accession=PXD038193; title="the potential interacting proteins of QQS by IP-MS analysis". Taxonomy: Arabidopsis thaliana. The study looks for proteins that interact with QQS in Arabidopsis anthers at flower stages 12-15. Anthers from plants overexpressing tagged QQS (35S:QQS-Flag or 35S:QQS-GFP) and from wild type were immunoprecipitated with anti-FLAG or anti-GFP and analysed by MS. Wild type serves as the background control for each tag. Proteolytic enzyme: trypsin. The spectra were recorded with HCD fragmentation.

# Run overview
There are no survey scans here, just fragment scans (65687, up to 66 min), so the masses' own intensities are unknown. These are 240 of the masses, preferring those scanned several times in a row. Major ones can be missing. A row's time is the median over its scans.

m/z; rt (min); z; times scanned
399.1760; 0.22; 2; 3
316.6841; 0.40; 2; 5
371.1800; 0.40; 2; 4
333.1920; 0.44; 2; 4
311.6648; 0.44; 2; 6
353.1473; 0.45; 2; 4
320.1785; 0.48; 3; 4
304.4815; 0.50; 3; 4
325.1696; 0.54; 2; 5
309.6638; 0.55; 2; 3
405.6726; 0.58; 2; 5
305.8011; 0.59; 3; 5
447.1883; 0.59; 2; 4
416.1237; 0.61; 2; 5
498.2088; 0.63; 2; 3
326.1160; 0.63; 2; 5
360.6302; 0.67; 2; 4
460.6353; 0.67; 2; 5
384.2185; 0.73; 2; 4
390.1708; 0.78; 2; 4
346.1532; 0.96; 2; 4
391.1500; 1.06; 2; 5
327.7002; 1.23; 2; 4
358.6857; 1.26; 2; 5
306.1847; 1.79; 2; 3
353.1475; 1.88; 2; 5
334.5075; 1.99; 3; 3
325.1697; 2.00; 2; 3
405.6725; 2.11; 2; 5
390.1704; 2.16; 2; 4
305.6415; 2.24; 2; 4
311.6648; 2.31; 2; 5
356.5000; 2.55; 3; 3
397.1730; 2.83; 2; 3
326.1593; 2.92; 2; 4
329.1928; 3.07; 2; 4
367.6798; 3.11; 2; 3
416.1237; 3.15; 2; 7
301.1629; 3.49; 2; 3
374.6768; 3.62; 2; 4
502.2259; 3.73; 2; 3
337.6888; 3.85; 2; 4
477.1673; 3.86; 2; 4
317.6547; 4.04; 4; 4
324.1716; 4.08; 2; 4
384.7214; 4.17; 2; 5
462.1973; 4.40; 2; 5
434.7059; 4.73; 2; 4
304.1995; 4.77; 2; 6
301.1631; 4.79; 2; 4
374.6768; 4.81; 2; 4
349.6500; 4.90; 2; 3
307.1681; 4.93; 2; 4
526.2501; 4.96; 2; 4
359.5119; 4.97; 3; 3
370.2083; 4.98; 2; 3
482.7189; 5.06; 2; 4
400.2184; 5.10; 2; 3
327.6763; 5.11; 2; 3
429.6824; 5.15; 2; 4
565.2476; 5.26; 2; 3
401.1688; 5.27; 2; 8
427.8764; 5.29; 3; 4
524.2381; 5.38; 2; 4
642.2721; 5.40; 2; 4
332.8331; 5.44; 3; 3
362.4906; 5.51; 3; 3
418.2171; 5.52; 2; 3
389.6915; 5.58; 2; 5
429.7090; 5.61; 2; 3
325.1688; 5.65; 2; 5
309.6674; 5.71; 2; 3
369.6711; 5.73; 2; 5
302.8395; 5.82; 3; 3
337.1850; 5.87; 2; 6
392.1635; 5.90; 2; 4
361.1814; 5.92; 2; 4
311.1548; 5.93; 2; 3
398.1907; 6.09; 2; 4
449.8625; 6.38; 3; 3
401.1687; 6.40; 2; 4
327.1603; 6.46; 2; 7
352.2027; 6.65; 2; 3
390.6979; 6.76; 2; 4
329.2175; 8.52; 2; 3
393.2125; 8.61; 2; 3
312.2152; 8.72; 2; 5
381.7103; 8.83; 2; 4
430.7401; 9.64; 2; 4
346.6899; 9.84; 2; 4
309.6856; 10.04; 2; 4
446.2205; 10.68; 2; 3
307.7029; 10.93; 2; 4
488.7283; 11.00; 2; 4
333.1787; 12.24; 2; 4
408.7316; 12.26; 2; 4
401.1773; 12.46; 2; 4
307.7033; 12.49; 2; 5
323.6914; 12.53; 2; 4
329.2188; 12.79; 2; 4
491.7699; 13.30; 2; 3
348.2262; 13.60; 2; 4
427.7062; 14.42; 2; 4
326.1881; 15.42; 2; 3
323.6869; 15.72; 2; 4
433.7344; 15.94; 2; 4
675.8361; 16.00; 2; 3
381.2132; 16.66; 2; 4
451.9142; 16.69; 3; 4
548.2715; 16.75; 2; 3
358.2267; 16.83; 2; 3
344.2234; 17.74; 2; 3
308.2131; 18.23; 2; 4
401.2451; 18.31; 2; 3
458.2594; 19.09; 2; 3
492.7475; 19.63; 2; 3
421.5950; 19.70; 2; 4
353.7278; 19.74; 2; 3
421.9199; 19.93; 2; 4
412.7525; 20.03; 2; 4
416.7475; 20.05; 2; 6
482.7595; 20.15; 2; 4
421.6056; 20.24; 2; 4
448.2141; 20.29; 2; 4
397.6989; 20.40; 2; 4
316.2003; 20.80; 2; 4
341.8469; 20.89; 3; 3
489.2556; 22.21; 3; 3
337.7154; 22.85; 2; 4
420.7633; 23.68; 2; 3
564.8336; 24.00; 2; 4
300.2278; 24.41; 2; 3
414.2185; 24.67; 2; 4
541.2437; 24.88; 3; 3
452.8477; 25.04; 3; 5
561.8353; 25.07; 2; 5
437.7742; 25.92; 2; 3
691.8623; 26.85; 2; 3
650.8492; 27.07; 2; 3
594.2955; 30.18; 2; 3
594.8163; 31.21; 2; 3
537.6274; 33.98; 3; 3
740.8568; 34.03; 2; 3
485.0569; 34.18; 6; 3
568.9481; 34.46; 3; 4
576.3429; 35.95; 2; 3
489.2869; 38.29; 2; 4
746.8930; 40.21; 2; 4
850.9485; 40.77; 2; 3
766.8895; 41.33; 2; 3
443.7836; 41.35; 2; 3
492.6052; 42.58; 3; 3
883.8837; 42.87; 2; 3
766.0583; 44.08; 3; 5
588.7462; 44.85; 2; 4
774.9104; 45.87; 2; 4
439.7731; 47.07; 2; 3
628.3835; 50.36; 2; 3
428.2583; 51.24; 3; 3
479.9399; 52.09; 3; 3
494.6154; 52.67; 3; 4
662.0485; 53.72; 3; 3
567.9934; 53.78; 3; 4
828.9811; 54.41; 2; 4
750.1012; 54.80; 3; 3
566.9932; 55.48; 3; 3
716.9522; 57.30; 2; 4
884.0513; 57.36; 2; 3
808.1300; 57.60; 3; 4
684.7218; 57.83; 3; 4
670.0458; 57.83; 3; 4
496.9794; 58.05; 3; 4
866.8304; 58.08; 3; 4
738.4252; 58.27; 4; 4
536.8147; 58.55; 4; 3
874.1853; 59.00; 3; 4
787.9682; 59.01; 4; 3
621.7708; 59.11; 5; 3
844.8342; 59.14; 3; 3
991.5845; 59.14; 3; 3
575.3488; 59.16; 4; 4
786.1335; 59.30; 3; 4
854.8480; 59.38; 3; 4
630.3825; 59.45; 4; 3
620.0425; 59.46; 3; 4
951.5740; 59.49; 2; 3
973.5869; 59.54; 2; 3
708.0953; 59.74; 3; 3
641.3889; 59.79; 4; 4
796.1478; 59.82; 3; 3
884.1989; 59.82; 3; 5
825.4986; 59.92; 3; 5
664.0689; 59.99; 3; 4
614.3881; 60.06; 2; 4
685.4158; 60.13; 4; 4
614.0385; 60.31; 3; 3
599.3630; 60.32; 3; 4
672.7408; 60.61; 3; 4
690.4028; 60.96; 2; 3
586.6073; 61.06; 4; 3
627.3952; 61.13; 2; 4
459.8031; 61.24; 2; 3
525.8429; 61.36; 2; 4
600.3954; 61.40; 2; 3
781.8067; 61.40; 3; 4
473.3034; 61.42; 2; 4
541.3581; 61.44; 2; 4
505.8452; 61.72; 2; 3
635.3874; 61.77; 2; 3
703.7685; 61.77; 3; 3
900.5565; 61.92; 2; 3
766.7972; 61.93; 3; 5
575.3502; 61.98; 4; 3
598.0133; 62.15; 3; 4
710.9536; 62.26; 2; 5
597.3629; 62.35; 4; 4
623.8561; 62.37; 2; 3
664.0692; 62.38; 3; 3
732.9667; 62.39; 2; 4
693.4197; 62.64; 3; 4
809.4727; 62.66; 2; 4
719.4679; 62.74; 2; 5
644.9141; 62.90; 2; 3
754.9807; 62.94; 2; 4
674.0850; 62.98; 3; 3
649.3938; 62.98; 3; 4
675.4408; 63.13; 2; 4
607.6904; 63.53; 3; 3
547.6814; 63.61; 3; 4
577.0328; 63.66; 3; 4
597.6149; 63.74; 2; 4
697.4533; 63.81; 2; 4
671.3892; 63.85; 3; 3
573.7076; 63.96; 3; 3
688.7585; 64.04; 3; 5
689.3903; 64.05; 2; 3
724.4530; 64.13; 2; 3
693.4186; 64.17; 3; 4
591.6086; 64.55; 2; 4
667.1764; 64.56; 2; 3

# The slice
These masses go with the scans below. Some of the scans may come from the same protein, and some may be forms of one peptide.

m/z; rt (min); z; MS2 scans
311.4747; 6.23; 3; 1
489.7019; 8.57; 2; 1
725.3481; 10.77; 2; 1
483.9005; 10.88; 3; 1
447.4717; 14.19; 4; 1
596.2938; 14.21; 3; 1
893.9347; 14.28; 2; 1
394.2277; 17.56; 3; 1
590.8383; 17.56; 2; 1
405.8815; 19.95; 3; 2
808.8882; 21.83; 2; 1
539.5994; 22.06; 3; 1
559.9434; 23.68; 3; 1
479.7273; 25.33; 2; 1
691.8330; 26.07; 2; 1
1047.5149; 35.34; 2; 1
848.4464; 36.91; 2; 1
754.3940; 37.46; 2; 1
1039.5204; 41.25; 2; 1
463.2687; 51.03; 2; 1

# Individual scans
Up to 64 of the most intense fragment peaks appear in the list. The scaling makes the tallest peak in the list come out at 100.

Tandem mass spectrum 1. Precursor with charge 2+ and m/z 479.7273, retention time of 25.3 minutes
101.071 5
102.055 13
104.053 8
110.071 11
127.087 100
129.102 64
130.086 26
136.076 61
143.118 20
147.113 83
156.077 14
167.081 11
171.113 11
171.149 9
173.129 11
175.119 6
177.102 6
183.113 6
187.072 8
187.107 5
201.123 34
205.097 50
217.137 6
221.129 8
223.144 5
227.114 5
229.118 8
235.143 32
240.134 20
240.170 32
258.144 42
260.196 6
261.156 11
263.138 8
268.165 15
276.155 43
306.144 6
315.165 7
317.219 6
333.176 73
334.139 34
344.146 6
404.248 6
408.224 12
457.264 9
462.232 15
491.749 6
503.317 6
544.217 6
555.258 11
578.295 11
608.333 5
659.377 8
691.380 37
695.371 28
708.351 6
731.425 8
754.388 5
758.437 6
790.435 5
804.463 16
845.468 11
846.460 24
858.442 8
Proposed peptides: {"AVMLADMAH": 0.45, "something unlisted": 0.55}
Matched peaks:
156.077 y1
227.114 y2
544.217 y5
171.113 b2
143.118 a2
104.053 imm M
110.071 imm H

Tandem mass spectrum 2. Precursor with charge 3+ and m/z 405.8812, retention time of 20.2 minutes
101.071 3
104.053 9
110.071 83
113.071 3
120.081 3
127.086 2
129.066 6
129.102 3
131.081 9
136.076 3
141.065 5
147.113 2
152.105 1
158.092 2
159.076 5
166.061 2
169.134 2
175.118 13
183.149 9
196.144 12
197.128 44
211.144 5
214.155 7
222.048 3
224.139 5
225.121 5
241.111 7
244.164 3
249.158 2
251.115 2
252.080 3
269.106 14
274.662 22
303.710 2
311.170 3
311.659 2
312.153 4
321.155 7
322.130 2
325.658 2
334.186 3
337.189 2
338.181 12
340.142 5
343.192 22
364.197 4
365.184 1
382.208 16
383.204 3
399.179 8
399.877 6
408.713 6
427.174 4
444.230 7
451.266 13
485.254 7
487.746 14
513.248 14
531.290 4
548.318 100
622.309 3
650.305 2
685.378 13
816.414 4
Proposed peptides: {"QLSAMHPIYR": 0.99}
Matched peaks:
175.118 y1
338.181 y2
451.266 y3
548.318 y4
274.662 y4(2+)
685.378 y5
343.192 y5(2+)
816.414 y6
408.713 y6(2+)
444.230 y7(2+)
487.746 y8(2+)
158.092 y1-NH3
321.155 y2-NH3
531.290 y4-NH3
224.139 b2-H2O
225.121 b2-NH3
311.170 b3-H2O
312.153 b3-NH3
382.208 b4-H2O
513.248 b5-H2O
650.305 b6-H2O
325.658 b6-H2O(2+)
101.071 a1
214.155 a2
399.877 p-H2O(3+)
131.081 internal SA-CO
141.065 internal SA-H2O
159.076 internal SA
183.149 internal PI-CO
211.144 internal PI
241.111 internal MH-CO
269.106 internal MH
340.142 internal AMH
427.174 internal SAMH
104.053 imm M
110.071 imm H
136.076 imm Y

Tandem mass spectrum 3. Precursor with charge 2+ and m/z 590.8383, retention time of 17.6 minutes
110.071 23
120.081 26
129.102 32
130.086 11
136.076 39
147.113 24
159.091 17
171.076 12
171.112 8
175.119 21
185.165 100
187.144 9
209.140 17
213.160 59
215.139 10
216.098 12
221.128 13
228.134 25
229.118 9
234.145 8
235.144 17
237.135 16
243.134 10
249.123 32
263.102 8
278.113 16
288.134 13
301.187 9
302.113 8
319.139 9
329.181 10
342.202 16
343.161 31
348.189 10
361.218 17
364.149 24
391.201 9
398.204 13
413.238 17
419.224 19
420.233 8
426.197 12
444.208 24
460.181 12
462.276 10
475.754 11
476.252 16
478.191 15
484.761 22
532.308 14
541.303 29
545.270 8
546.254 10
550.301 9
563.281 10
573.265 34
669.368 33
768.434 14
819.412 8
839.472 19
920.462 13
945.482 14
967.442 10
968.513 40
Proposed peptides: {"VLEAVHIASNK": 0.99}
Matched peaks:
147.113 y1
348.189 y3
419.224 y4
532.308 y5
669.368 y6
768.434 y7
839.472 y8
968.513 y9
484.761 y9(2+)
541.303 y10(2+)
213.160 b2
342.202 b3
413.238 b4
129.102 y1-H2O
130.086 y1-NH3
475.754 y9-H2O(2+)
476.252 y9-NH3(2+)
185.165 a2
171.112 internal AV
209.140 internal VH-CO
215.139 internal LE-CO
237.135 internal VH
243.134 internal LE
110.071 imm H

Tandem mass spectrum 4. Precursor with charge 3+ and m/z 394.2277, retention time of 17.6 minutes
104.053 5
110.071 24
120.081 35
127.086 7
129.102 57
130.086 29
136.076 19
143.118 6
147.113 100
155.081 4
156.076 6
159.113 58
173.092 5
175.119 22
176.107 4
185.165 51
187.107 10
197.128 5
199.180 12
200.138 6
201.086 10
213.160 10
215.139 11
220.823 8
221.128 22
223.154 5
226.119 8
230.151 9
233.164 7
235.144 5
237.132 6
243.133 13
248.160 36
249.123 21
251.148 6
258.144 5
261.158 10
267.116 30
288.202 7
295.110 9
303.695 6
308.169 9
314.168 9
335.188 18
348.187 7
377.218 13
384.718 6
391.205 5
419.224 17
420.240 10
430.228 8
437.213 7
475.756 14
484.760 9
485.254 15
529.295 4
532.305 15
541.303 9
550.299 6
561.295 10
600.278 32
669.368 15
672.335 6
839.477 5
The same neutral mass as scan 3, at another charge and at about the same time. The peaks in common include that scan's y1, y3, y4, y5, y6, y8, y9(2+) and y10(2+).
Proposed peptides: {"VLEAVHIASNK": 0.99}
Matched peaks:
147.113 y1
261.158 y2
348.187 y3
419.224 y4
532.305 y5
669.368 y6
335.188 y6(2+)
384.718 y7(2+)
839.477 y8
420.240 y8(2+)
484.760 y9(2+)
541.303 y10(2+)
213.160 b2
129.102 y1-H2O
130.086 y1-NH3
258.144 y5-NH3(2+)
475.756 y9-H2O(2+)
185.165 a2
308.169 internal AVH
314.168 internal LEA
437.213 internal EAVH
110.071 imm H

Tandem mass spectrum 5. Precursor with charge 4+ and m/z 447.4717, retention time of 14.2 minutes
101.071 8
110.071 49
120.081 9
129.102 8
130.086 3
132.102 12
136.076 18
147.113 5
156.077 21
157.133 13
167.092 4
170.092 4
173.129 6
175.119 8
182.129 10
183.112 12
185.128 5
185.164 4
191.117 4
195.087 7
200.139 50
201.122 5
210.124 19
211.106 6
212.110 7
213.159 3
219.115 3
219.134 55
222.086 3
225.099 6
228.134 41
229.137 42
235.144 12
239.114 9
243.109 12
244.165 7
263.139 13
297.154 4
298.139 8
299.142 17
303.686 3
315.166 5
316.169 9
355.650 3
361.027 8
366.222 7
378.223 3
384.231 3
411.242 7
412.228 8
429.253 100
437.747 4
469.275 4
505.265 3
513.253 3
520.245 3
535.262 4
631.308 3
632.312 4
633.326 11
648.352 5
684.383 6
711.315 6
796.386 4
Proposed peptides: {"THAISHDAGYHQLISH": 0.25, "something unlisted": 0.75}
Matched peaks:
156.077 y1
243.109 y2
469.275 y4
235.144 y4(2+)
513.253 y9(2+)
239.114 b2
225.099 y2-H2O
315.166 b6-H2O(2+)
101.071 imm Q
110.071 imm H
136.076 imm Y

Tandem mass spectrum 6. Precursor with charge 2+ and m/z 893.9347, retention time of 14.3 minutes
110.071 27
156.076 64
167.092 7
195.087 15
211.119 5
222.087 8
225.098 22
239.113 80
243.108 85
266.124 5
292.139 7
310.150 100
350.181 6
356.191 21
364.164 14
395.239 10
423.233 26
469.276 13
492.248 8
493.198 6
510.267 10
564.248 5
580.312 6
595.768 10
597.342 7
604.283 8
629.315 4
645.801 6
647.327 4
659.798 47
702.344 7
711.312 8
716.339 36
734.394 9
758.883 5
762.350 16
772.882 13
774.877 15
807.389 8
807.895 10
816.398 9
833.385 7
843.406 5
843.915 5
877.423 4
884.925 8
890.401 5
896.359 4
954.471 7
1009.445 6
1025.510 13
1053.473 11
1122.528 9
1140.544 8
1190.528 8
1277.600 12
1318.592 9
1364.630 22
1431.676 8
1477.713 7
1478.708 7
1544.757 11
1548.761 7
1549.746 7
Proposed peptides: {"THAISHDAGYHQLISH": 0.99}
Matched peaks:
156.076 y1
243.108 y2
356.191 y3
469.276 y4
734.394 y6
954.471 y8
1025.510 y9
1140.544 y10
1277.600 y11
1364.630 y12
1477.713 y13
1548.761 y14
774.877 y14(2+)
843.406 y15(2+)
239.113 b2
310.150 b3
423.233 b4
510.267 b5
647.327 b6
762.350 b7
833.385 b8
890.401 b9
1053.473 b10
1190.528 b11
595.768 b11(2+)
1318.592 b12
659.798 b12(2+)
1431.676 b13
716.339 b13(2+)
1544.757 b14
772.882 b14(2+)
816.398 b15(2+)
225.098 y2-H2O
580.312 y5-NH3
1122.528 y10-H2O
292.139 b3-H2O
629.315 b6-H2O
807.389 b15-H2O(2+)
211.119 a2
395.239 a4
884.925 p-H2O(2+)
266.124 internal HQ
110.071 imm H
807.895 b15-H2O(2+) 13C
843.915 y15(2+) 13C
1478.708 y13 13C

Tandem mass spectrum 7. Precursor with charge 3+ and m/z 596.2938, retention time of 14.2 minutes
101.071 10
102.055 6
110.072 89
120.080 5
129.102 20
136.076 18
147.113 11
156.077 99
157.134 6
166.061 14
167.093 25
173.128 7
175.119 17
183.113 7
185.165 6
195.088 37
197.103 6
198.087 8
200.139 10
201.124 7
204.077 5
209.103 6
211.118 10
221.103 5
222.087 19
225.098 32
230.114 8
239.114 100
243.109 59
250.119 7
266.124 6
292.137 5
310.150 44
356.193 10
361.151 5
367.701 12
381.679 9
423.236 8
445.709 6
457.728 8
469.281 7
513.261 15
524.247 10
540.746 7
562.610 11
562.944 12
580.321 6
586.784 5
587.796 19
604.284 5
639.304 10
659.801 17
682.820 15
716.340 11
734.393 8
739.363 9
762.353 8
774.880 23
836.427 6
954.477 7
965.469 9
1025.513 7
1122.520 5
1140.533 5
The same neutral mass as scan 6, in a different charge state and at about the same time. Recurring here: scan 6's y2, y3, y4, y6, y8, y9, y10 and y14(2+).
Proposed peptides: {"THAISHDAGYHQLISH": 0.99}
Matched peaks:
156.077 y1
243.109 y2
356.193 y3
469.281 y4
734.393 y6
367.701 y6(2+)
954.477 y8
1025.513 y9
513.261 y9(2+)
1140.533 y10
639.304 y11(2+)
682.820 y12(2+)
739.363 y13(2+)
774.880 y14(2+)
562.610 y15(3+)
239.114 b2
310.150 b3
423.236 b4
762.353 b7
381.679 b7(2+)
445.709 b9(2+)
659.801 b12(2+)
716.340 b13(2+)
225.098 y2-H2O
221.103 b2-H2O
292.137 b3-H2O
211.118 a2
173.128 internal IS-CO
183.113 internal IS-H2O
201.124 internal IS
209.103 internal HA
266.124 internal HQ
101.071 imm Q
110.072 imm H
136.076 imm Y
562.944 y15(3+) 13C

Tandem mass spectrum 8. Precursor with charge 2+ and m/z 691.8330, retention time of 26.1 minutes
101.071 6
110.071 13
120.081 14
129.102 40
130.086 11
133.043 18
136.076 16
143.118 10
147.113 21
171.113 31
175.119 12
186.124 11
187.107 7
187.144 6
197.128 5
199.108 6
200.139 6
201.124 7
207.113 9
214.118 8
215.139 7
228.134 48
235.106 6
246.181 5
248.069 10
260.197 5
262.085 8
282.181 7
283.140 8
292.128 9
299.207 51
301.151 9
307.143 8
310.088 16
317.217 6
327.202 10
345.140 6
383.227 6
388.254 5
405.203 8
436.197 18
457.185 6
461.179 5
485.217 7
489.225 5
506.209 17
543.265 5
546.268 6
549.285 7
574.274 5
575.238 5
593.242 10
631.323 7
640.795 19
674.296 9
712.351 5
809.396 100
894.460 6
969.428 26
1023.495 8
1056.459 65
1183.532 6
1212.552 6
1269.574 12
Proposed peptides: {"IGGVSC(+57.02)PYIC(+57.02)TR": 0.99}
Matched peaks:
175.119 y1
436.197 y3
549.285 y4
712.351 y5
809.396 y6
405.203 y6(2+)
969.428 y7
485.217 y7(2+)
1056.459 y8
1212.552 y10
1269.574 y11
171.113 b2
228.134 b3
327.202 b4
143.118 a2
200.139 a3
299.207 a4
187.107 internal VS
214.118 internal GGV
248.069 internal SC(+57.02)
262.085 internal C(+57.02)T
301.151 internal GGVS
133.043 imm C(cam)
136.076 imm Y

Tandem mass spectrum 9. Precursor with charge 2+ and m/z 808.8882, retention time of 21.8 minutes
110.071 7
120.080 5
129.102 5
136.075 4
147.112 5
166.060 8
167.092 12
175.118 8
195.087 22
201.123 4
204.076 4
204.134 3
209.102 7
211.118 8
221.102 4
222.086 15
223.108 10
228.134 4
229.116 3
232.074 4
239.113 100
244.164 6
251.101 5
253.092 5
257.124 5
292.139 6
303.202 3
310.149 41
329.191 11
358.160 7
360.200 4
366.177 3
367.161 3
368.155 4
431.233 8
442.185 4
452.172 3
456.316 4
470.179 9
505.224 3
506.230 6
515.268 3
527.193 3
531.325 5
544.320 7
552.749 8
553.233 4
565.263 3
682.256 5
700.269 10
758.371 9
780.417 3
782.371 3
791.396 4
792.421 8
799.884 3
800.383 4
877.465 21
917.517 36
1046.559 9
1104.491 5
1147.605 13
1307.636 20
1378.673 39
Proposed peptides: {"THAC(+57.02)TEPYIIAANR": 0.90}
Matched peaks:
175.118 y1
360.200 y3
431.233 y4
544.320 y5
917.517 y8
1046.559 y9
1147.605 y10
1307.636 y11
1378.673 y12
758.371 y13(2+)
239.113 b2
310.149 b3
470.179 b4
700.269 b6
515.268 y9-NH3(2+)
221.102 b2-H2O
292.139 b3-H2O
452.172 b4-H2O
682.256 b6-H2O
211.118 a2
442.185 a4
799.884 p-H2O(2+)
800.383 p-NH3(2+)
209.102 internal HA
232.074 internal AC(+57.02)
257.124 internal AAN
110.071 imm H
136.075 imm Y

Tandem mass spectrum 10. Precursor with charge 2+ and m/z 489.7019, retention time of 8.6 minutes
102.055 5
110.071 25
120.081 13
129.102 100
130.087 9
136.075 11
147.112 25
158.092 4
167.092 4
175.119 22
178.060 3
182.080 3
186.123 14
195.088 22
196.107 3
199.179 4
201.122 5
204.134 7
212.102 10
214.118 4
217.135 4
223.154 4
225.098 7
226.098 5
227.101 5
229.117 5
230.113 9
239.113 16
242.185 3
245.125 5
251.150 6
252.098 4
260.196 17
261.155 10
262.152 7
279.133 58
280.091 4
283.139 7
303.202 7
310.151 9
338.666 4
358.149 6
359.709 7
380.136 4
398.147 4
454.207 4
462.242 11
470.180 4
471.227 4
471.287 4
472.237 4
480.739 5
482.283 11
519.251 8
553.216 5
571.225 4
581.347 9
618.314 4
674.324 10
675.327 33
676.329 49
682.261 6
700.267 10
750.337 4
Compared with scan 9, the neutral mass is about 638.37 Da lighter. Recurring here: scan 9's b2, b3, b4 and b6.
Proposed peptides: {"THAC(+57.02)TEPY": 0.99}
Matched peaks:
182.080 y1
279.133 y2
239.113 b2
310.151 b3
470.180 b4
571.225 b5
700.267 b6
553.216 b5-H2O
682.261 b6-H2O
102.055 imm E
110.071 imm H
136.075 imm Y

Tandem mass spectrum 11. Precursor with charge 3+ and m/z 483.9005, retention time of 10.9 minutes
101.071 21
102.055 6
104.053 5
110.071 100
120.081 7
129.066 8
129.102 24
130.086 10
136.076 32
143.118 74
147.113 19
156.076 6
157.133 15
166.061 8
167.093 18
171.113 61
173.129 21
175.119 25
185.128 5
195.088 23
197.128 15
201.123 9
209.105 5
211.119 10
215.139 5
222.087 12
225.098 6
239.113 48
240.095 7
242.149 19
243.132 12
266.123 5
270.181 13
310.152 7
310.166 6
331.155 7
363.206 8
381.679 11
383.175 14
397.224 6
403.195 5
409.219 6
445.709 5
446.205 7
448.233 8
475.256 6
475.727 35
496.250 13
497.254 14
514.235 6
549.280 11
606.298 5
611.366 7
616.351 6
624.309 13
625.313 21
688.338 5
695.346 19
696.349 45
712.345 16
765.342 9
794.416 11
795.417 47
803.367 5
Against scan 6, the neutral mass is about 337.18 Da lighter. Recurring here: scan 6's b2 and b3. Shifted by that mass, divided by the ion's charge: that scan's y6 to 397.224 (y3 here), y9 to 688.338 (y6 here), y10 to 803.367 (y7 here), y14(2+) to 606.298 (y11(2+) here).
Proposed peptides: {"THAISHDAGYHQL": 0.90}
Matched peaks:
397.224 y3
688.338 y6
803.367 y7
514.235 y9(2+)
606.298 y11(2+)
239.113 b2
310.152 b3
381.679 b7(2+)
445.709 b9(2+)
242.149 y2-H2O
243.132 y2-NH3
211.119 a2
409.219 internal HAIS
101.071 imm Q
110.071 imm H
136.076 imm Y

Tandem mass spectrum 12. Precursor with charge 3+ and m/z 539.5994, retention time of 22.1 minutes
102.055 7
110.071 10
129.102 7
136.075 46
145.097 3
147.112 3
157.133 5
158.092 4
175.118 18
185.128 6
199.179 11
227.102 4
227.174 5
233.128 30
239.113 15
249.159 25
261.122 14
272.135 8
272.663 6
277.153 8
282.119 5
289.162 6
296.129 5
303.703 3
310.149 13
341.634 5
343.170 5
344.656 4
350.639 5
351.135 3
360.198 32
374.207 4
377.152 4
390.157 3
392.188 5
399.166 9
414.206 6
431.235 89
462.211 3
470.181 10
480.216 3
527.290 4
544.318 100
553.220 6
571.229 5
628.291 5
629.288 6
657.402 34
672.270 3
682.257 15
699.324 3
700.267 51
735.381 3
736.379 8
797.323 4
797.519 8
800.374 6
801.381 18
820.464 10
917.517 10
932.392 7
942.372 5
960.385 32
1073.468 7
The same neutral mass as scan 9, in a different charge state and at about the same time. Shared peaks include that scan's b3, b4, b6, y1, y3, y4, y5 and y8.
Proposed peptides: {"THAC(+57.02)TEPYIIAANR": 0.99}
Matched peaks:
175.118 y1
289.162 y2
360.198 y3
431.235 y4
544.318 y5
272.663 y5(2+)
657.402 y6
820.464 y7
917.517 y8
239.113 b2
310.149 b3
470.181 b4
571.229 b5
700.267 b6
350.639 b6(2+)
797.323 b7
399.166 b7(2+)
960.385 b8
1073.468 b9
158.092 y1-NH3
272.135 y2-NH3
343.170 y3-NH3
414.206 y4-NH3
527.290 y5-NH3
553.220 b5-H2O
682.257 b6-H2O
341.634 b6-H2O(2+)
390.157 b7-H2O(2+)
942.372 b8-H2O
672.270 a6
932.392 a8
157.133 internal IA-CO
185.128 internal IA
199.179 internal II-CO
227.102 internal EP
227.174 internal II
233.128 internal PY-CO
249.159 internal YI-CO
261.122 internal PY
277.153 internal YI
374.207 internal PYI
102.055 imm E
110.071 imm H
136.075 imm Y

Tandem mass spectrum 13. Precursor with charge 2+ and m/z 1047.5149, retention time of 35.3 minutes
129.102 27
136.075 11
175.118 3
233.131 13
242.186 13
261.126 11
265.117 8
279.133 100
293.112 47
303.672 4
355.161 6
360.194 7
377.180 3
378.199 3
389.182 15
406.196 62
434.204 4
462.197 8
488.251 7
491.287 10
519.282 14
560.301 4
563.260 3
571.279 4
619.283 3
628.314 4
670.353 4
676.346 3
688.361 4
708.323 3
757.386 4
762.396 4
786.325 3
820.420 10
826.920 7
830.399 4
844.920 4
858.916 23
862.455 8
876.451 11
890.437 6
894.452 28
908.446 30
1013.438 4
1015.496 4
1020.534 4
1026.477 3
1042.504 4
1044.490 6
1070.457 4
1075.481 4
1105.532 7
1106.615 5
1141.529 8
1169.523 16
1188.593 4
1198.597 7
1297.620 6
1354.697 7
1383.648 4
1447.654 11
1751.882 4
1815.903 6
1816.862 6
Proposed peptides: {"YELLKPTSEHGVTGM(+15.99)GVPY": 0.99}
Matched peaks:
279.133 y2
378.199 y3
1447.654 y14
844.920 y16(2+)
293.112 b2
406.196 b3
519.282 b4
1198.597 b10
628.314 b11(2+)
1354.697 b12
830.399 b15(2+)
858.916 b16(2+)
1815.903 b17
908.446 b17(2+)
360.194 y3-H2O
1383.648 y14-CH4SO
1751.882 b17-CH4SO
265.117 a2
491.287 a4
242.186 internal LK
136.075 imm Y

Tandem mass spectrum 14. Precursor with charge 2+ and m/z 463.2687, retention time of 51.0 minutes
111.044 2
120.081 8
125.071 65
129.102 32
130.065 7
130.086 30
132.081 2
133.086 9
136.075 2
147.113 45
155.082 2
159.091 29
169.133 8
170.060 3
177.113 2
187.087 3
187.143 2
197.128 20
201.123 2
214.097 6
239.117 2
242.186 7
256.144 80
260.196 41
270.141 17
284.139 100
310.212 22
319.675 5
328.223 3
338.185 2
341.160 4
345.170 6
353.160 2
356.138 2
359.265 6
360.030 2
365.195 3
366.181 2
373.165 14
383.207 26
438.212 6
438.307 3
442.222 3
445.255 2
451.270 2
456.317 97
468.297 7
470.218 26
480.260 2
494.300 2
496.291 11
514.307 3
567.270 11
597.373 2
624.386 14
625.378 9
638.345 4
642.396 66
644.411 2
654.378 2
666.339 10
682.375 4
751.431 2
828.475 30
Proposed peptides: {"PWWPVLK": 0.99}
Matched peaks:
147.113 y1
260.196 y2
359.265 y3
456.317 y4
642.396 y5
828.475 y6
284.139 b2
470.218 b3
567.270 b4
666.339 b5
129.102 y1-H2O
130.086 y1-NH3
242.186 y2-H2O
438.307 y4-H2O
256.144 a2
442.222 a3
638.345 a5
169.133 internal PV-CO
197.128 internal PV
310.212 internal PVL
345.170 internal WW-CO
373.165 internal WW
383.207 internal WPV
496.291 internal WPVL
159.091 imm W

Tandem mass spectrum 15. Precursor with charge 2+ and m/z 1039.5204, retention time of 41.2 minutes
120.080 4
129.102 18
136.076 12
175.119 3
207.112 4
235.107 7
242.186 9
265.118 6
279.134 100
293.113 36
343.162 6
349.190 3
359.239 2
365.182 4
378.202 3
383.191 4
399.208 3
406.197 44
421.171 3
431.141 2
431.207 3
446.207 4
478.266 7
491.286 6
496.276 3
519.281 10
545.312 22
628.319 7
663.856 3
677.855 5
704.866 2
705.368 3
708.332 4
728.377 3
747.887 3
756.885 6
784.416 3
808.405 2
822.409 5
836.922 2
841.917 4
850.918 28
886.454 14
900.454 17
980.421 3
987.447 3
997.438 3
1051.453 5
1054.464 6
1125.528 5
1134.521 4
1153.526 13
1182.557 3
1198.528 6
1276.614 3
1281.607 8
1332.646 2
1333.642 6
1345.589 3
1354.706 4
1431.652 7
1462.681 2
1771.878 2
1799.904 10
Compared with scan 13, the neutral mass is about 15.99 Da lighter. Shared peaks include scan 13's b2, b3, b4, b11(2+), b12, y2 and y3. Shifted by that mass, divided by the ion's charge: that scan's b15(2+) to 822.409, b16(2+) to 850.918, b17 to 1799.904, b17(2+) to 900.454, y14 to 1431.652.
Proposed peptides: {"YELLKPTSEHGVTGMGVPY": 0.99}
Matched peaks:
279.134 y2
378.202 y3
1431.652 y14
836.922 y16(2+)
293.113 b2
406.197 b3
519.281 b4
628.319 b11(2+)
1354.706 b12
677.855 b12(2+)
728.377 b13(2+)
756.885 b14(2+)
822.409 b15(2+)
850.918 b16(2+)
1799.904 b17
900.454 b17(2+)
747.887 b14-H2O(2+)
841.917 b16-H2O(2+)
265.118 a2
491.286 a4
242.186 internal LK
136.076 imm Y

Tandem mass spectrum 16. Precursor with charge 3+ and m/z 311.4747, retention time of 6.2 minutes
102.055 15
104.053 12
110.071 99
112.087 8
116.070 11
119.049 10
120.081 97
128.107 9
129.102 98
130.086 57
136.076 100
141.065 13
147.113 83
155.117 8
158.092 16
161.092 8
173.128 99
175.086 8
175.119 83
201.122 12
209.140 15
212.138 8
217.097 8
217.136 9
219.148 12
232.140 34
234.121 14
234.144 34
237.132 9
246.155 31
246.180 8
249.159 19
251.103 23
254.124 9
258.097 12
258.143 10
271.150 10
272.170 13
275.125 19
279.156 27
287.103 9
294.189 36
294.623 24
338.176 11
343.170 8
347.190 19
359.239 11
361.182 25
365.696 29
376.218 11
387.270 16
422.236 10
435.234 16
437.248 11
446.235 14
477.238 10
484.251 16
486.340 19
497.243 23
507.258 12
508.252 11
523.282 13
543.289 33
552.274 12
Proposed peptides: unassigned

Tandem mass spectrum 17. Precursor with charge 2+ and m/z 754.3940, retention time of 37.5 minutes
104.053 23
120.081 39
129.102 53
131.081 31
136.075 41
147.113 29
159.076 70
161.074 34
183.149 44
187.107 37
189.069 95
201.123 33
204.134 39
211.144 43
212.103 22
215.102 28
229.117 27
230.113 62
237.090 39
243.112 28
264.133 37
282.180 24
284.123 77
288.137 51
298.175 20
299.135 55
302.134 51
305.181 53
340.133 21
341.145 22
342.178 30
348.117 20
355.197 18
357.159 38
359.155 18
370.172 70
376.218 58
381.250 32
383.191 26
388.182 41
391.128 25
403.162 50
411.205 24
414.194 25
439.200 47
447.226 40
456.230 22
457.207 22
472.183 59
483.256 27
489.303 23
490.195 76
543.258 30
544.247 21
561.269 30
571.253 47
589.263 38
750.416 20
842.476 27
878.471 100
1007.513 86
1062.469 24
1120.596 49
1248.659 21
Proposed peptides: {"SATGALEGANFLATGK": 0.99}
Matched peaks:
147.113 y1
204.134 y2
305.181 y3
376.218 y4
489.303 y5
750.416 y7
878.471 y9
1007.513 y10
1120.596 y11
1248.659 y13
159.076 b2
388.182 b5
129.102 y1-H2O
187.107 y2-NH3
299.135 b4-H2O
370.172 b5-H2O
483.256 b6-H2O
131.081 a2
212.103 internal ATG-H2O
230.113 internal ATG
120.081 imm F

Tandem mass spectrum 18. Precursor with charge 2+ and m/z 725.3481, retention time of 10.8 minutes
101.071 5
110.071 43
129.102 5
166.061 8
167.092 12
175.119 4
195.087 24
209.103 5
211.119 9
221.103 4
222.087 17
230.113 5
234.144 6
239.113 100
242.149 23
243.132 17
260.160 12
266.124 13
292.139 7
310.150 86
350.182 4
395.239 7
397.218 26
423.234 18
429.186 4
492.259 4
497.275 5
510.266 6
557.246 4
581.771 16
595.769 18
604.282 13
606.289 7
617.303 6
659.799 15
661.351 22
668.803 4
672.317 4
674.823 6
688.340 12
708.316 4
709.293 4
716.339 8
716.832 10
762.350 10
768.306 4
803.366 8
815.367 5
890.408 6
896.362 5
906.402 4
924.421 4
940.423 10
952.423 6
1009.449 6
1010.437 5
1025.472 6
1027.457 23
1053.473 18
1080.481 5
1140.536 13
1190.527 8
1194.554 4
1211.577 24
Same neutral mass as scan 11, in a different charge state and at about the same time. Recurring here: that scan's b2, b3, y3, y6, y7 and y11(2+).
Proposed peptides: {"THAISHDAGYHQL": 0.99}
Matched peaks:
260.160 y2
397.218 y3
617.303 y5
688.340 y6
803.366 y7
940.423 y8
1027.457 y9
1140.536 y10
1211.577 y11
606.289 y11(2+)
674.823 y12(2+)
239.113 b2
310.150 b3
423.234 b4
510.266 b5
762.350 b7
890.408 b9
1053.473 b10
1190.527 b11
595.769 b11(2+)
659.799 b12(2+)
242.149 y2-H2O
243.132 y2-NH3
1009.449 y9-H2O
1010.437 y9-NH3
1194.554 y11-NH3
221.103 b2-H2O
292.139 b3-H2O
492.259 b5-H2O
211.119 a2
395.239 a4
1025.472 a10
716.339 p-H2O(2+)
716.832 p-NH3(2+)
209.103 internal HA
266.124 internal HQ
429.186 internal YHQ
101.071 imm Q
110.071 imm H

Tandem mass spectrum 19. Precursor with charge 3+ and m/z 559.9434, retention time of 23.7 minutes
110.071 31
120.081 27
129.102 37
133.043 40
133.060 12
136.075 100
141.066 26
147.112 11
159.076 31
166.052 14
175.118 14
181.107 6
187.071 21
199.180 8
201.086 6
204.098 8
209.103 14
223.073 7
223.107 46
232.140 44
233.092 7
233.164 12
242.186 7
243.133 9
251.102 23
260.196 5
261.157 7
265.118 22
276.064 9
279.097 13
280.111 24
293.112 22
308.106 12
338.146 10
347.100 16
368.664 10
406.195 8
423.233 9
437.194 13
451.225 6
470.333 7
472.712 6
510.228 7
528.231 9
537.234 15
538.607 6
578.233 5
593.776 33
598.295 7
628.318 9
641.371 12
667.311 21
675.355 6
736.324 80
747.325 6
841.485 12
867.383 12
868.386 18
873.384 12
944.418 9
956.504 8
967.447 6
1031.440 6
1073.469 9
Against scan 13, the neutral mass is about 416.21 Da lighter. The peaks in common include scan 13's b2, b3 and b11(2+). Shifted by that mass: scan 13's y14 to 1031.440 (y10 here).
Proposed peptides: {"YELLKPTSEHGVTGM(+15.99)": 0.75, "something unlisted": 0.25}
Matched peaks:
166.052 y1
223.073 y2
1031.440 y10
293.112 b2
406.195 b3
628.318 b11(2+)
159.076 y2-CH4SO
967.447 y10-CH4SO
265.118 a2
538.607 p-CH4SO(3+)
110.071 imm H
136.075 imm Y

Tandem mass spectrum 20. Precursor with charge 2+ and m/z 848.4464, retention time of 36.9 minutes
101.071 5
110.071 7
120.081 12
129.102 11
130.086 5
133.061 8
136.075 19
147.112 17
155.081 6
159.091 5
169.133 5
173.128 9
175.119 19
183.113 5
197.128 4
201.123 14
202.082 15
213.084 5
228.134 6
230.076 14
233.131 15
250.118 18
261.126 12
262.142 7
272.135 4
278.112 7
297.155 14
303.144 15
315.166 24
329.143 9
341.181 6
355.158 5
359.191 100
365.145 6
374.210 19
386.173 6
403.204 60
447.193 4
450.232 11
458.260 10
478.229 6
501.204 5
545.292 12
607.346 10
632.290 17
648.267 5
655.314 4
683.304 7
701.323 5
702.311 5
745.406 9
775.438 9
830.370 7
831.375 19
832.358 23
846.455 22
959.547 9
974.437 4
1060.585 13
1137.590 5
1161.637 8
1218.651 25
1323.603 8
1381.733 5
Proposed peptides: {"ISNYGTTITSLSVPDK": 0.99}
Matched peaks:
147.112 y1
262.142 y2
359.191 y3
458.260 y4
545.292 y5
745.406 y7
846.455 y8
959.547 y9
1060.585 y10
1161.637 y11
1218.651 y12
201.123 b2
315.166 b3
478.229 b4
129.102 y1-H2O
130.086 y1-NH3
341.181 y3-H2O
183.113 b2-H2O
297.155 b3-H2O
173.128 a2
450.232 a4
169.133 internal VP-CO
197.128 internal VP
202.082 internal SN
250.118 internal NY-CO
278.112 internal NY
365.145 internal SNY
136.075 imm Y

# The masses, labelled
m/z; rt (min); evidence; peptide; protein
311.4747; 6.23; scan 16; no label; -
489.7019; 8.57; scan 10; THAC(+57.02)TEPY; LOX2
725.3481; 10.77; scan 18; THAISHDAGYHQL; LOX2
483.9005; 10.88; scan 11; THAISHDAGYHQL; LOX2
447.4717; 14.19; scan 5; THAISHDAGYHQLISH (only a guess); LOX2, if the peptide is right
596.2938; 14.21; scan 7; THAISHDAGYHQLISH; LOX2
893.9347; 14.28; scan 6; THAISHDAGYHQLISH; LOX2
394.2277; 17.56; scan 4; VLEAVHIASNK; SHM1
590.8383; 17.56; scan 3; VLEAVHIASNK; SHM1
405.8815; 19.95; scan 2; QLSAMHPIYR; LOX2
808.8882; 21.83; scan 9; THAC(+57.02)TEPYIIAANR; LOX2
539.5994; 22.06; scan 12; THAC(+57.02)TEPYIIAANR; LOX2
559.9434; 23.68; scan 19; YELLKPTSEHGVTGM(+15.99) (uncertain); LOX2, if the peptide is right
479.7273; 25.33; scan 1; AVMLADMAH (only a guess); SHM1 (or a close relative), if the peptide is right
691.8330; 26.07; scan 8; IGGVSC(+57.02)PYIC(+57.02)TR; RD19A
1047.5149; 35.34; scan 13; YELLKPTSEHGVTGM(+15.99)GVPY; LOX2
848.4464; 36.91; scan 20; ISNYGTTITSLSVPDK; Aldose 1-epimerase (A0A384KAZ8)
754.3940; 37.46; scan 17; SATGALEGANFLATGK; RD19A
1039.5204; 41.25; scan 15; YELLKPTSEHGVTGMGVPY; LOX2
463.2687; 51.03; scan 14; PWWPVLK; LOX2

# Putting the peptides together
- Scans 2, 6, 7, 9, 10, 11, 12, 13, 14, 15 and 18: 7 peptides of Lipoxygenase 2, chloroplastic (LOX2, P38418). These scans cover residues 539-554, 558-581, 720-726 and 874-892 of its 896 residues. Scans 5 and 19 may belong here too.
- Scans 8 and 17: 2 peptides of Cysteine protease RD19A (RD19A, P43296). These scans cover residues 163-178 and 287-298 of its 368 residues.